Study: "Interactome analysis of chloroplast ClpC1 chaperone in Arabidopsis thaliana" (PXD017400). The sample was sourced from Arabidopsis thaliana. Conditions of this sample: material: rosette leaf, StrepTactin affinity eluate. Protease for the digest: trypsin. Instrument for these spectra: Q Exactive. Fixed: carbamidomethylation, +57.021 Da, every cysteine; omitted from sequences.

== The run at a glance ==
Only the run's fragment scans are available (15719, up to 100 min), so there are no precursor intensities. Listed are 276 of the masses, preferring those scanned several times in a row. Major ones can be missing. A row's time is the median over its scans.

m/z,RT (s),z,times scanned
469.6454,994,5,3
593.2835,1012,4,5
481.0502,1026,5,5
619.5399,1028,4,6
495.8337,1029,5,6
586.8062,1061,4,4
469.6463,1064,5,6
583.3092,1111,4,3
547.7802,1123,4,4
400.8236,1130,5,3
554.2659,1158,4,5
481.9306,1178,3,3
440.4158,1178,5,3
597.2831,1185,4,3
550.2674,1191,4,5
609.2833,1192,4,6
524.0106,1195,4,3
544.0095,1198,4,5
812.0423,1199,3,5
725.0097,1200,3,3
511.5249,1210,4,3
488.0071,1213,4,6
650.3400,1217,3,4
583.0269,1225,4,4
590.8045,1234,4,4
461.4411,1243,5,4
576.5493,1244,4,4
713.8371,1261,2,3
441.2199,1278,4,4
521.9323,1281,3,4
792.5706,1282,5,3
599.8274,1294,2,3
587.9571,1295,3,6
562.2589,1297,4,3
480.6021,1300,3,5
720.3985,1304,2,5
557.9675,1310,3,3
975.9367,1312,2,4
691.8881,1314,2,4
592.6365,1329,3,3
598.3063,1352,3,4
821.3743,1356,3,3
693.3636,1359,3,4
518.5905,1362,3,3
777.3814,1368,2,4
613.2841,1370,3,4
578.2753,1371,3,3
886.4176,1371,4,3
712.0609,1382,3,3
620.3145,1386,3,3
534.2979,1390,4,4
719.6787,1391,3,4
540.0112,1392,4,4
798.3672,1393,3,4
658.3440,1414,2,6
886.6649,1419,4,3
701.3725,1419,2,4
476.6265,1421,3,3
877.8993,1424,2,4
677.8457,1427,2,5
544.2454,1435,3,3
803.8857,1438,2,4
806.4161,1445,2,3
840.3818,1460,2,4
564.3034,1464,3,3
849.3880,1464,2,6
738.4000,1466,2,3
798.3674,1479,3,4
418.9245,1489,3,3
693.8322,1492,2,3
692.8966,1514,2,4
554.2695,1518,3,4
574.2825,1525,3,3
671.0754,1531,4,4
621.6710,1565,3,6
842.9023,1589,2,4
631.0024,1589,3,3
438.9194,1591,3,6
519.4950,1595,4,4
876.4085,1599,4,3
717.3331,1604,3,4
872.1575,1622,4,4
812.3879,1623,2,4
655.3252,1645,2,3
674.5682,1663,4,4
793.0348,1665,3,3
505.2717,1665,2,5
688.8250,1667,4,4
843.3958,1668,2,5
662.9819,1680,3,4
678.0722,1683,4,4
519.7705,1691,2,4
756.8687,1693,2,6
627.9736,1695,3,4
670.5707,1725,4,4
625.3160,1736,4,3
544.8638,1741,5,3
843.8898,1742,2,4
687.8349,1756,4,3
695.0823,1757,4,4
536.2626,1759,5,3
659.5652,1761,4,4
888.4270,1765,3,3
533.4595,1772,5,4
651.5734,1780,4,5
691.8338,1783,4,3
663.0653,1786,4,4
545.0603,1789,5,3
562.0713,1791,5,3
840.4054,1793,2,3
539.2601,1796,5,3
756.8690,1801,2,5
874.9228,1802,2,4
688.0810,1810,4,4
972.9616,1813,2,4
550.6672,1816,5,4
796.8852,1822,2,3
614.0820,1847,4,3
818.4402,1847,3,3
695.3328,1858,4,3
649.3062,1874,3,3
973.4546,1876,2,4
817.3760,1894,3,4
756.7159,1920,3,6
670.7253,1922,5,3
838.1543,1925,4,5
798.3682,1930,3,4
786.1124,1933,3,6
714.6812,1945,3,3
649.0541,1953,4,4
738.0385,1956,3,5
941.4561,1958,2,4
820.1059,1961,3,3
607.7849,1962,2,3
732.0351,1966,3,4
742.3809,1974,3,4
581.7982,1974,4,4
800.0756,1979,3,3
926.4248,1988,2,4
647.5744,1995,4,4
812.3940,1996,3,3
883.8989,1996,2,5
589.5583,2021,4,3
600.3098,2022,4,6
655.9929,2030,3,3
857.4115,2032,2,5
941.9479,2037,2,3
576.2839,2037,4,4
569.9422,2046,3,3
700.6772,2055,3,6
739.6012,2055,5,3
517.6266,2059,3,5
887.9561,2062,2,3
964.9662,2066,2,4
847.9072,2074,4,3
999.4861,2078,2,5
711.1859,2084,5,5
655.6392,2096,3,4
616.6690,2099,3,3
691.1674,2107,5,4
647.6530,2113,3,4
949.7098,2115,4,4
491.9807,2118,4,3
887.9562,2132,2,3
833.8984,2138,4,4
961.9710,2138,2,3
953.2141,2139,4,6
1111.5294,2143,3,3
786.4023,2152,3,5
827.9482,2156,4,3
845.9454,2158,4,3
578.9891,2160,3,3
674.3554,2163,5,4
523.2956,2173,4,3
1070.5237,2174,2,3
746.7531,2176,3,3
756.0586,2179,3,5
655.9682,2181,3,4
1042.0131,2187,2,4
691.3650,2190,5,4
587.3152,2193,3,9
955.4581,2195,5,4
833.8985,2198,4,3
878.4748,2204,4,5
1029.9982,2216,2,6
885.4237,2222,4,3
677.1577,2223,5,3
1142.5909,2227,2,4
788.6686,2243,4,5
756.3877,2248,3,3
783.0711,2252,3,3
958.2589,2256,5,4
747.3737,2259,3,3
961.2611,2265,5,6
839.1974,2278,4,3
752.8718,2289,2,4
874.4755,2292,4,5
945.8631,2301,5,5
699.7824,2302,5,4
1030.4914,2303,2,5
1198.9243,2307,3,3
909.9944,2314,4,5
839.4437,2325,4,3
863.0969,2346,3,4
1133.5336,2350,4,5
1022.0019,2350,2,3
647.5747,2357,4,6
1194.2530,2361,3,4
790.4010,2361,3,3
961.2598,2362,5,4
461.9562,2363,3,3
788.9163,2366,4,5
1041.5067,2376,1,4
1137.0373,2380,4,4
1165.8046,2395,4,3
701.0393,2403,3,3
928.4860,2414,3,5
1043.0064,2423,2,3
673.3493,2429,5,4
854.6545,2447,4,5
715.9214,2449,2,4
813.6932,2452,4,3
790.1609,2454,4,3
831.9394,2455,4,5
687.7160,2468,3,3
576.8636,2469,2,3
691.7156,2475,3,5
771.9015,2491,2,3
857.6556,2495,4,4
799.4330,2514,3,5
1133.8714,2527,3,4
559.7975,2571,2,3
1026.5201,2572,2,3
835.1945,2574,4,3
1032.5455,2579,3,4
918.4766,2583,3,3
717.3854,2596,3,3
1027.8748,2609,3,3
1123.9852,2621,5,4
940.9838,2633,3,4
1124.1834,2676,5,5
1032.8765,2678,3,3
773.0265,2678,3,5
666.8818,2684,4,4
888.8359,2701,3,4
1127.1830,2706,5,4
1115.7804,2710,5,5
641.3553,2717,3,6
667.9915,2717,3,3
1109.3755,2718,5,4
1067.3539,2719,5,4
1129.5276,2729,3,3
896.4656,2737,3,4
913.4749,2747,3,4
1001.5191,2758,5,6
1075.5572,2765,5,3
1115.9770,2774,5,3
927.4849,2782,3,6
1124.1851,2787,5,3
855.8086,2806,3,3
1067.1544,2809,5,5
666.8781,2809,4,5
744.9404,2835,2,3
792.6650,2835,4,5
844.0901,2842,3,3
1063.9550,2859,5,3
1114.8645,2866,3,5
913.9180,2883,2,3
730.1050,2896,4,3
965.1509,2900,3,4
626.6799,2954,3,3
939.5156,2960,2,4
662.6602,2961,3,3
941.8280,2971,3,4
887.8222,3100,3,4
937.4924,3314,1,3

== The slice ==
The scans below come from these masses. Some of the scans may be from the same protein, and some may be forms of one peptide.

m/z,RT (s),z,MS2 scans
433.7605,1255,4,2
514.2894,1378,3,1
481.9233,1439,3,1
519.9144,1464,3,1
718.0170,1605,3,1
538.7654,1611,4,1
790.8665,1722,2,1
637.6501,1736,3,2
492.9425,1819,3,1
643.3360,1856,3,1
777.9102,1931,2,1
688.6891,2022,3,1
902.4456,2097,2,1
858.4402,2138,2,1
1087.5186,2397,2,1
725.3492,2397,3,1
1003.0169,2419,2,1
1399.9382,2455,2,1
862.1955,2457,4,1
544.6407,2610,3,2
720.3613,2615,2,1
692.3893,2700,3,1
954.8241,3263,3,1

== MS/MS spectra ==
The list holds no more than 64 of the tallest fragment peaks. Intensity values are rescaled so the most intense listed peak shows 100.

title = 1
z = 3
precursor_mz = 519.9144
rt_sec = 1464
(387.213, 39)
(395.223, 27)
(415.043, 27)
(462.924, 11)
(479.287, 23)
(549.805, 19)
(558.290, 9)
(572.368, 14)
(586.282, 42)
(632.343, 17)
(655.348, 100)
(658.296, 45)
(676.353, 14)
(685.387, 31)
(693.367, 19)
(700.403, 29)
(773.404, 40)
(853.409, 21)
Peak annotations:
395.223: y3 +FTK
558.290: y4 +Y
655.348: y5 +P
586.282: y9^2
658.296: y11^2 +GS
Likeliest peptide: ELGSSEYHPYFTK (prob. 90%)

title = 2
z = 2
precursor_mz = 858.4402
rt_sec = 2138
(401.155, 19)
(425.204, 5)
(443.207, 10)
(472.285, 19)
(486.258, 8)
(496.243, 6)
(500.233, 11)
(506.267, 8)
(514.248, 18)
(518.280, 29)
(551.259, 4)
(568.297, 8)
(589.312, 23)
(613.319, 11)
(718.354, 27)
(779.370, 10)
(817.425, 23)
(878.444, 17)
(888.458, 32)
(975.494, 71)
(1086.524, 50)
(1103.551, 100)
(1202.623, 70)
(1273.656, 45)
Peak annotations:
518.280: y4
589.312: y5 +A
718.354: y6 +E
817.425: y7 +V
888.458: y8 +A
975.494: y9 +S
1103.551: y10 +Q
1202.623: y11 +V
1273.656: y12 +A
443.207: b4
514.248: b5 +A
613.319: b6 +V
1086.524: y10-17
425.204: b4-18
496.243: b5-18
486.258: a5
Likeliest peptide: LAEEAVQSAVEAWGQK (prob. 99%)

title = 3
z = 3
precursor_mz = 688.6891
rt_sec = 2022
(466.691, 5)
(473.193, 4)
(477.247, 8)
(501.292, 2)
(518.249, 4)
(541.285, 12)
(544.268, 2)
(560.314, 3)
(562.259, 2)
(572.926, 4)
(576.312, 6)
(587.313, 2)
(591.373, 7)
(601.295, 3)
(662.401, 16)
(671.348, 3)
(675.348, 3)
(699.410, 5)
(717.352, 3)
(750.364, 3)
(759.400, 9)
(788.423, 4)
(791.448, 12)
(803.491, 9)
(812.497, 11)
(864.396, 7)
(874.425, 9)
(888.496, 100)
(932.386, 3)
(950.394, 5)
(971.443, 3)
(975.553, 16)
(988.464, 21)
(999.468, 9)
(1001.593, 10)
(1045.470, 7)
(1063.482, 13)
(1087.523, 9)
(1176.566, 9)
Peak annotations:
591.373: y5
662.401: y6 +A
791.448: y7 +E
888.496: y8 +P
1001.593: y9 +L
501.292: y9^2
601.295: b6
950.394: b9 +M(ox)DS
1063.482: b10 +L
1176.566: b11 +L
932.386: b9-18
466.691: b9-18^2
1045.470: b10-18
Likeliest peptide: AQKGESM(ox)DSLLPEAFAVVR (prob. 90%)
Probable co-eluting peptide: KLASLADLYVNDAFGTAHR, 3+, precursor 688.03. Ions: y5 541.285, b7 699.410, y7 759.400, b8 812.497, y8 874.425, b9 975.553, y9 988.464

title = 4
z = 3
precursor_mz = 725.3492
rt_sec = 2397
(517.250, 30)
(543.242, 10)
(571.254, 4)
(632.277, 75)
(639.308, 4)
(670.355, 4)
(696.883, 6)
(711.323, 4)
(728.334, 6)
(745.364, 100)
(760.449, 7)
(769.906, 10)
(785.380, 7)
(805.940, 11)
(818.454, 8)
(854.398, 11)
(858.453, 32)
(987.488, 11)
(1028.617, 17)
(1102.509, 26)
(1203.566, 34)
Peak annotations:
517.250: y5
632.277: y6 +D
745.364: y7 +I
858.453: y8 +I
987.488: y9 +E
1102.509: y10 +D
1203.566: y11 +T
543.242: b5
785.380: b7 +LE
728.334: y7-17
639.308: b6-17
854.398: b8-18
Likeliest peptide: NADIELESVTDEIIDNNGGR (prob. 90%)

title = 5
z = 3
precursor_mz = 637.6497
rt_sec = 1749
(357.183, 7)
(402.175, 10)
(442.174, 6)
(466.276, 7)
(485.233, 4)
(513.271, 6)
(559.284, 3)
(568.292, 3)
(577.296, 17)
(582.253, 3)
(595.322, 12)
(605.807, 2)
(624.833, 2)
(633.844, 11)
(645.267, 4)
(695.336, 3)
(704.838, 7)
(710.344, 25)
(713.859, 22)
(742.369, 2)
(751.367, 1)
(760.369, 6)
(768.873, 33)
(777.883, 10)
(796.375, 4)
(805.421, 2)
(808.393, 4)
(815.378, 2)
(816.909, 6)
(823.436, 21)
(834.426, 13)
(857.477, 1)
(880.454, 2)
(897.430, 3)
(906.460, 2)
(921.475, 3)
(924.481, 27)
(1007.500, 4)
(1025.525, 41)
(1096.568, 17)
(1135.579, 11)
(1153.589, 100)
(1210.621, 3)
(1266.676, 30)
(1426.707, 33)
Peak annotations:
1025.525: y8
513.271: y8^2
1153.589: y9 +Q
577.296: y9^2
605.807: y10^2 +G
357.183: b3 +NIE
1135.579: y9-18
568.292: y9-18^2
Likeliest peptide: NIESKEGQGEEYIKMR (prob. 90%)

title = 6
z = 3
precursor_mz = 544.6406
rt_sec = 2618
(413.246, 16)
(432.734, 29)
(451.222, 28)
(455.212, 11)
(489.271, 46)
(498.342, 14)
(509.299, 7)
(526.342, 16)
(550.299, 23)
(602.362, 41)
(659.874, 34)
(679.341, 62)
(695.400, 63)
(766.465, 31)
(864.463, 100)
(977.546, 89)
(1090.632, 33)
Peak annotations:
977.546: y9
489.271: y9^2
1090.632: y10 +I
602.362: y11^2 +L
695.400: y13^2 +GE
Likeliest peptide: EIGELIAKAM(ox)EKVGK (prob. 90%)

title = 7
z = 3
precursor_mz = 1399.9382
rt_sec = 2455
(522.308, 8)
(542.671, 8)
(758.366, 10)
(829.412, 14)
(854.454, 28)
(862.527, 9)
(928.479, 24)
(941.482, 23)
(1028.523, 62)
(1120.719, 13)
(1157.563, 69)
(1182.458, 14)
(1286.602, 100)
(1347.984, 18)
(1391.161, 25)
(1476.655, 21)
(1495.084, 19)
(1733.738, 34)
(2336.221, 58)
Peak annotations:
522.308: y4
854.454: y7 +GFQ
941.482: y8 +S
1028.523: y9 +S
1157.563: y10 +E
1286.602: y11 +E
758.366: b7
829.412: b8 +A
928.479: b9 +V
1733.738: b16
Likeliest peptide: KEDTGNLAVESSEDEESDNSDDDSDLLEESSGFQSFLR with an M+2 precursor (prob. 90%)

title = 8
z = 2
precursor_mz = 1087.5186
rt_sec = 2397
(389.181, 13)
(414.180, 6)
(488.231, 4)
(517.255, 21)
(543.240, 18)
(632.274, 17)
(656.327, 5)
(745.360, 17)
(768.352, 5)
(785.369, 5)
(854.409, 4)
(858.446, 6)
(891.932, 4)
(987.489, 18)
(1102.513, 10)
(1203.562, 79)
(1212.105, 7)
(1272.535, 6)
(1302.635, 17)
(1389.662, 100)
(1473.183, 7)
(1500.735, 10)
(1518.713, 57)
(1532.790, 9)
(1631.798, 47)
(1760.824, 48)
Same neutral mass as scan 4, at another charge and at about the same time. The peaks in common include scan 4's b7, y5, y6, y7, y8, y9, y10 and y11.
Peak annotations:
517.255: y5
632.274: y6 +D
745.360: y7 +I
858.446: y8 +I
987.489: y9 +E
1102.513: y10 +D
1203.562: y11 +T
1302.635: y12 +V
1389.662: y13 +S
1518.713: y14 +E
1631.798: y15 +L
1760.824: y16 +E
543.240: b5
656.327: b6 +L
785.369: b7 +E
768.352: b7-17
Likeliest peptide: NADIELESVTDEIIDNNGGR (prob. 99%)

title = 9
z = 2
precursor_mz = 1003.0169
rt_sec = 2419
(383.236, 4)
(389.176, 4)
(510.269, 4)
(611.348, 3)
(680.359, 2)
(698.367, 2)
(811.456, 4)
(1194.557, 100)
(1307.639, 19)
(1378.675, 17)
Peak annotations:
510.269: y4
1194.557: y11
1307.639: y12 +L
1378.675: y13 +A
698.367: b7
811.456: b8 +L
680.359: b7-18
Likeliest peptide: SIDPTLALPWAGSADTYAR (prob. 60%)

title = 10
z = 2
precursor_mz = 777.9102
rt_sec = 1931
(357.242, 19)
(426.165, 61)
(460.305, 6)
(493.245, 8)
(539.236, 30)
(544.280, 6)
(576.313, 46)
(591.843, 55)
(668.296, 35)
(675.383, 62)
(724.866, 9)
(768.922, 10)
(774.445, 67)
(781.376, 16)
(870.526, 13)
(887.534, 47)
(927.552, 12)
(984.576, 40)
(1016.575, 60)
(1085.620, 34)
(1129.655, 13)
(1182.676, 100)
Peak annotations:
576.313: y5
675.383: y6 +V
774.445: y7 +V
887.534: y8 +L
1016.575: y9 +E
1129.655: y10 +L
426.165: b4
539.236: b5 +L
668.296: b6 +E
781.376: b7 +L
Likeliest peptide: (pyro)-QGQELELVVGTDKR (prob. 90%)

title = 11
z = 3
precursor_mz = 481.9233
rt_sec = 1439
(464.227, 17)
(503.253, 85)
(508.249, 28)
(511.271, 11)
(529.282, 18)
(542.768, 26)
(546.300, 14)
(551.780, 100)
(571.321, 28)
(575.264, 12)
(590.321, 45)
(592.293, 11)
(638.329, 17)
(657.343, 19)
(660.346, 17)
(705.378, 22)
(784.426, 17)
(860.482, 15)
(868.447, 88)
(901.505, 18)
Peak annotations:
592.293: y5
705.378: y6 +L
868.447: y7 +Y
503.253: y8^2 +H
551.780: y9^2 +P
575.264: y5-17
Likeliest peptide: ELVPHYLQESTK (prob. 99%)

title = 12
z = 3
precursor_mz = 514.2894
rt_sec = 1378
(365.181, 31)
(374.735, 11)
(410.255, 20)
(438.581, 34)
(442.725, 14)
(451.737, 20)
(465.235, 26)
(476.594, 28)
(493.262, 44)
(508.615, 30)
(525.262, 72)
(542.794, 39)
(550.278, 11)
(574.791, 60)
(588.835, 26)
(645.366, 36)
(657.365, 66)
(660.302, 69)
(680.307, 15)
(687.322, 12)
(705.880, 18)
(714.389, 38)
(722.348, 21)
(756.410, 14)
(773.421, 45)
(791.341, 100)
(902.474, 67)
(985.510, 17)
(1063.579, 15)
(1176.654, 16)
Peak annotations:
374.735: y6^2
410.255: y7^2 +A
1063.579: y9 +ED
1176.654: y10 +L
588.835: y10^2
657.365: y11^2 +H
438.581: y11^3
714.389: y12^2 +N
476.594: y12^3
722.348: b6
705.880: y12-17^2
508.615: precursor-17^3
Likeliest peptide: INHLEDANKVFLK (prob. 99%)

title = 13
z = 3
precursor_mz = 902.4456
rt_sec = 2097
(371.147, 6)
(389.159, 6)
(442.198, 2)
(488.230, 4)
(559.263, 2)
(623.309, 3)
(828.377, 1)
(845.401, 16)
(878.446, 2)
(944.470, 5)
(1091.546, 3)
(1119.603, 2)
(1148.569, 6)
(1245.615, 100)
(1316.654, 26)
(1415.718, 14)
Peak annotations:
1245.615: y11
623.309: y11^2
1316.654: y12 +A
845.401: b16^2
559.263: y4-17
Likeliest peptide: FDTDVLALFETHAGGDRAGRICQR (prob. 60%)

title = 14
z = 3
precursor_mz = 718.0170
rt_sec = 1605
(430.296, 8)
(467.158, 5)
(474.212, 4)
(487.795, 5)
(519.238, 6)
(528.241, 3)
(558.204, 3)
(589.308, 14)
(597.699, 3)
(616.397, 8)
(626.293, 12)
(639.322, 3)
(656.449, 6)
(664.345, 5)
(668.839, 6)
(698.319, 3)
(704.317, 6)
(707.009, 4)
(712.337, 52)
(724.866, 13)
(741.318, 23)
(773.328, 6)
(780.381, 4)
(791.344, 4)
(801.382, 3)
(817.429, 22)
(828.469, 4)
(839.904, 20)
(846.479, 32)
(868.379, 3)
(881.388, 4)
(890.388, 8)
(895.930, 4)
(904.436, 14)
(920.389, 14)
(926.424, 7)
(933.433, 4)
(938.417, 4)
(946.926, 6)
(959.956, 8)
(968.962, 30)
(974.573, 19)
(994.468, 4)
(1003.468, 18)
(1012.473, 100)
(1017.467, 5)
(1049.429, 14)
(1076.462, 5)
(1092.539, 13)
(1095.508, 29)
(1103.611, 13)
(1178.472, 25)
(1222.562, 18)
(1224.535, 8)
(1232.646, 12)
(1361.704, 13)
Peak annotations:
430.296: y4
846.479: y7 +ETW
974.573: y8 +K
487.795: y8^2
1103.611: y9 +E
1232.646: y10 +E
1361.704: y11 +E
724.866: y12^2 +S
839.904: y14^2 +TE
904.436: y15^2 +E
968.962: y16^2 +E
1012.473: y17^2 +S
474.212: b4
704.317: b6 +TE
791.344: b7 +S
920.389: b8 +E
1049.429: b9 +E
1178.472: b10 +E
890.388: b15^2
946.926: b16^2 +L
1003.468: b17^2 +L
828.469: y7-18
780.381: y13-18^2
895.930: y15-17^2
959.956: y16-18^2
773.328: b7-18
881.388: b15-18^2
938.417: b16-17^2
994.468: b17-18^2
712.337: precursor-17^3
Likeliest peptide: KSEETESEEEKETWGLLK (prob. 99%)

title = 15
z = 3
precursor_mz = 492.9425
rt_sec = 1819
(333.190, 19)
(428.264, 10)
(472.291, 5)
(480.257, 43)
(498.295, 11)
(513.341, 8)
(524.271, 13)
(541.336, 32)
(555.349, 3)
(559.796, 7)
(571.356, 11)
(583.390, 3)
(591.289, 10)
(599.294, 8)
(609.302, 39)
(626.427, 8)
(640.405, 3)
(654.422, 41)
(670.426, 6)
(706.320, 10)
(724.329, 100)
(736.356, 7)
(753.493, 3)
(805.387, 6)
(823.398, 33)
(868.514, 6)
Peak annotations:
333.190: y3 +TGR
480.257: y4 +F
609.302: y5 +E
724.329: y6 +D
823.398: y7 +V
541.336: b5
654.422: b6 +I
753.493: b7 +V
868.514: b8 +D
591.289: y5-18
706.320: y6-18
805.387: y7-18
513.341: a5
626.427: a6
Likeliest peptide: AKEVLIVDEFTGR (prob. 99%)

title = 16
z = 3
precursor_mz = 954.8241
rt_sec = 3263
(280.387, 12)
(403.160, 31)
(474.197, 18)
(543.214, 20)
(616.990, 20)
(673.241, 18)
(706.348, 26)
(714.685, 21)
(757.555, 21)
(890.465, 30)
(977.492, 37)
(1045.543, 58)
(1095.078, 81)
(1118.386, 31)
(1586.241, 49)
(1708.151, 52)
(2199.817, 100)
Peak annotations:
706.348: y6
890.465: y8 +AL
977.492: y9 +S
1045.543: y19^2
1095.078: y20^2 +V
403.160: b3 +(pyro)-QQY
474.197: b4 +A
543.214: b5-18
Likeliest peptide: (pyro)-QQYASIVASVNRLETEISALSDSELR (prob. 90%)

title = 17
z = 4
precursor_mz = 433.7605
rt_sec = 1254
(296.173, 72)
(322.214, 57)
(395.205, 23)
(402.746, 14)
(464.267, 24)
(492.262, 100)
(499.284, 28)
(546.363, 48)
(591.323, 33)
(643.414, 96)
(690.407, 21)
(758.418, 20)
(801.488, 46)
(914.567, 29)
Peak annotations:
546.363: y5
643.414: y6 +P
322.214: y6^2
801.488: y8 +GT
914.567: y9 +I
395.205: int VSAH
492.262: int PVSAH
591.323: int PVSAHV
Likeliest peptide: GAPVSAHVVIGTPGTLKK (prob. 60%)

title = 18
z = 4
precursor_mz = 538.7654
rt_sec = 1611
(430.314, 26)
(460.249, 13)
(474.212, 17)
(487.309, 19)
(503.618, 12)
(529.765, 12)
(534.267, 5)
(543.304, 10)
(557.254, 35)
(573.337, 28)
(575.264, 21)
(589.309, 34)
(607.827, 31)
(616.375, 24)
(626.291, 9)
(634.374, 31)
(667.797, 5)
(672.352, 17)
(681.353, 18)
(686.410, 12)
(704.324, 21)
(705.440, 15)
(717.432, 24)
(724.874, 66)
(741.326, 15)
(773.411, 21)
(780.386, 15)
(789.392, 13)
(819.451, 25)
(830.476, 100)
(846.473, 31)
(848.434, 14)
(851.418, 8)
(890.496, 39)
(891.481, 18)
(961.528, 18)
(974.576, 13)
Same neutral mass as scan 14, in a different charge state and at about the same time. Shared peaks include scan 14's b4, y7, y8 and y12^2.
Peak annotations:
616.375: y5
717.432: y6 +T
846.473: y7 +E
974.576: y8 +K
681.353: y11^2 +EEE
724.874: y12^2 +S
789.392: y13^2 +E
474.212: b4
575.264: b5 +T
543.304: y9-18^2
607.827: y10-18^2
672.352: y11-18^2
780.386: y13-18^2
557.254: b5-18
534.267: precursor-18^4
Likeliest peptide: KSEETESEEEKETWGLLK (prob. 90%)

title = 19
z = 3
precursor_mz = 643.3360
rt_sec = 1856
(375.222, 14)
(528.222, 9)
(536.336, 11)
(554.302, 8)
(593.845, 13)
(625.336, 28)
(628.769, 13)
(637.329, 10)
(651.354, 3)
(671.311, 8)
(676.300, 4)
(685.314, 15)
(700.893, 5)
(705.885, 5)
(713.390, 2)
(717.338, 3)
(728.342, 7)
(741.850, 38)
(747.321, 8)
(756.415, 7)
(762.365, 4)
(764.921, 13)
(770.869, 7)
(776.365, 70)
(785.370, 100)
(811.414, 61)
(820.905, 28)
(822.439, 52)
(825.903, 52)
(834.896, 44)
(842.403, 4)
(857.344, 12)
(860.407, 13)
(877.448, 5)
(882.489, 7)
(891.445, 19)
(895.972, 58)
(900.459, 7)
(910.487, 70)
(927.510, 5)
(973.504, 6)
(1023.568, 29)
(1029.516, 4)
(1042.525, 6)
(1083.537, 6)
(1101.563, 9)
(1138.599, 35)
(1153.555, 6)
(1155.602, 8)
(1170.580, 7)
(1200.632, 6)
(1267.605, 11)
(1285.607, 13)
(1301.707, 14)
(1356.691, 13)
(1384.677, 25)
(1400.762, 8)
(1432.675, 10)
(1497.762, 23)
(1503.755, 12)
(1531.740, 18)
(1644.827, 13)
Peak annotations:
536.336: y9^2
593.845: y10^2 +D
1301.707: y11 +D
651.354: y11^2
1400.762: y12 +V
700.893: y12^2
764.921: y13^2 +Q
822.439: y14^2 +D
895.972: y15^2 +F
528.222: b4
857.344: b7 +VDD
628.769: b10^2 +QDR
685.314: b11^2 +L
741.850: b12^2 +L
785.370: b13^2 +S
834.896: b14^2 +V
891.445: b15^2 +L
756.415: y13-17^2
676.300: b11-18^2
776.365: b13-18^2
825.903: b14-18^2
637.329: precursor-18^3
Likeliest peptide: HFDQVDDQDRLLSVLK (prob. 99%)

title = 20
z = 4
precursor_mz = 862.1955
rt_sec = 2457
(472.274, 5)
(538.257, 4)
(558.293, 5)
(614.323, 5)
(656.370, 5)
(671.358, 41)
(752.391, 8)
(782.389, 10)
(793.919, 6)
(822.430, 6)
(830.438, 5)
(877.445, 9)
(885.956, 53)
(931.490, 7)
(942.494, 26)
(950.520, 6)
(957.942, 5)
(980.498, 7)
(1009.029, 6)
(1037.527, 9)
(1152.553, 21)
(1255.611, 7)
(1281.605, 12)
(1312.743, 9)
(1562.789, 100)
Peak annotations:
538.257: y4
752.391: y6 +TL
980.498: y8 +DL
1037.527: y9 +G
1152.553: y10 +D
1281.605: y11 +E
1562.789: y14 +PAL
614.323: b12^2
671.358: b13^2 +N
885.956: b17^2
942.494: b18^2 +I
877.445: b17-17^2
Likeliest peptide: AGAHKQEAHLALNPFGQIPALEDGDLTLFESR (prob. 90%)

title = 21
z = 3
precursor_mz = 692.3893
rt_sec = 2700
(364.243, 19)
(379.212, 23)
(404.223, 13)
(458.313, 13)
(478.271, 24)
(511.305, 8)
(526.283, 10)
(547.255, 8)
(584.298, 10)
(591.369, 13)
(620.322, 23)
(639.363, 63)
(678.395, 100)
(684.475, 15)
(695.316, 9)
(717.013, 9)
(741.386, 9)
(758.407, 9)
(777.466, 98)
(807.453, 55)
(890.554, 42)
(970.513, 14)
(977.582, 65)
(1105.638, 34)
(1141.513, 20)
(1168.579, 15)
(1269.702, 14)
Peak annotations:
379.212: y3 +GFR
478.271: y4 +V
591.369: y5 +L
678.395: y6 +S
777.466: y7 +V
890.554: y8 +L
977.582: y9 +S
1105.638: y10 +Q
511.305: b4
639.363: b5 +Q
807.453: b7 +PA
404.223: b7^2
970.513: b8 +Y
1168.579: b10-17
584.298: b10-18^2
526.283: int HIFQ
547.255: int PAYQS
Likeliest peptide: LHIFQPAYQSLVSLVGFR (prob. 99%)

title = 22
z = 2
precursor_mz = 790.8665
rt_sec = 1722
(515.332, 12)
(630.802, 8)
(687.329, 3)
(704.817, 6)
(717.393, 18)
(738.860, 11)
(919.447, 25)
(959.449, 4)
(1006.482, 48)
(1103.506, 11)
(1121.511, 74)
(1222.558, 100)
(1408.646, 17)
Peak annotations:
515.332: y4
717.393: y6 +SD
919.447: y8 +SD
1006.482: y9 +S
1121.511: y10 +D
1222.558: y11 +T
1408.646: y12 +W
704.817: y12^2
1103.506: y10-18
Likeliest peptide: ATWTDSSDSDILNR (prob. 99%)

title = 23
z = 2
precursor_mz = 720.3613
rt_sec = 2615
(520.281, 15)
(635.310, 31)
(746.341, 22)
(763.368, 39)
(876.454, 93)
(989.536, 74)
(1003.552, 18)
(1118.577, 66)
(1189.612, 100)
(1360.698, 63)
Peak annotations:
520.281: y4
635.310: y5 +D
763.368: y6 +Q
876.454: y7 +L
989.536: y8 +L
1118.577: y9 +E
1189.612: y10 +A
746.341: y6-17
Likeliest peptide: SYAELLQDLMEK (prob. 99%)

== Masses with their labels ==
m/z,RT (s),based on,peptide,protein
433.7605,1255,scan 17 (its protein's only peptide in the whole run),GAPVSAHVVIGTPGTLKK (uncertain),"RH38, if the peptide is right (rests on one peptide)"
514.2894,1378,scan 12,INHLEDANKVFLK,T6K12.12
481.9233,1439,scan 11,ELVPHYLQESTK,SPK1
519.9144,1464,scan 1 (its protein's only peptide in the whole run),ELGSSEYHPYFTK,MRF1 (rests on one peptide)
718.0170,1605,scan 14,KSEETESEEEKETWGLLK,SEC31B
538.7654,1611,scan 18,KSEETESEEEKETWGLLK,SEC31B
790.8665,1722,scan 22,ATWTDSSDSDILNR,matK
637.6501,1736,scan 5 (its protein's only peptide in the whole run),NIESKEGQGEEYIKMR,Uncharacterized protein (Q56X70) (rests on one peptide)
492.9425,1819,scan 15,AKEVLIVDEFTGR,SECA1
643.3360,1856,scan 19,HFDQVDDQDRLLSVLK,EX1
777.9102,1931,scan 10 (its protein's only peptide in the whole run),(pyro)-QGQELELVVGTDKR,DEGP7 (rests on one peptide)
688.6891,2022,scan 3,AQKGESM(ox)DSLLPEAFAVVR,SECA1
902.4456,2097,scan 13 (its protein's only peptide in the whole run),FDTDVLALFETHAGGDRAGRICQR (uncertain),"Uncharacterized protein AT4g15600 (O23411), if the peptide is right (rests on one peptide)"
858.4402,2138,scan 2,LAEEAVQSAVEAWGQK,SECA1
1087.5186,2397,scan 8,NADIELESVTDEIIDNNGGR,EX1
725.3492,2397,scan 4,NADIELESVTDEIIDNNGGR,EX1
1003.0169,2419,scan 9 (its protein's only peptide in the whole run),SIDPTLALPWAGSADTYAR (uncertain),"SKI3, if the peptide is right (rests on one peptide)"
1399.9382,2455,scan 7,KEDTGNLAVESSEDEESDNSDDDSDLLEESSGFQSFLR with an M+2 precursor,EX1
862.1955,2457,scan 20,AGAHKQEAHLALNPFGQIPALEDGDLTLFESR,GSTF8
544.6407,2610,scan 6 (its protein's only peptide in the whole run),EIGELIAKAM(ox)EKVGK,CPN60 (rests on one peptide)
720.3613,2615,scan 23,SYAELLQDLMEK,SEC31B
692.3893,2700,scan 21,LHIFQPAYQSLVSLVGFR,MOS14
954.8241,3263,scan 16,(pyro)-QQYASIVASVNRLETEISALSDSELR,SECA1

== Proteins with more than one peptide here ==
- Scans 2, 3, 15 and 16: 4 peptides of Protein translocase subunit SECA1, chloroplastic (SECA1, Q9SYI0). These scans cover residues 93-118, 128-146, 385-397 and 630-645 of its 1022 residues.
- Scans 4, 7, 8 and 19: 3 peptides of Protein EXECUTER 1, chloroplastic (EX1, Q93YW0). These scans cover residues 119-134, 291-328 and 388-407 of its 684 residues.
- Scans 14, 18 and 23: 2 peptides of Protein transport protein SEC31 homolog B (SEC31B, Q8L611). These scans cover residues 430-447 and 709-720 of its 1104 residues.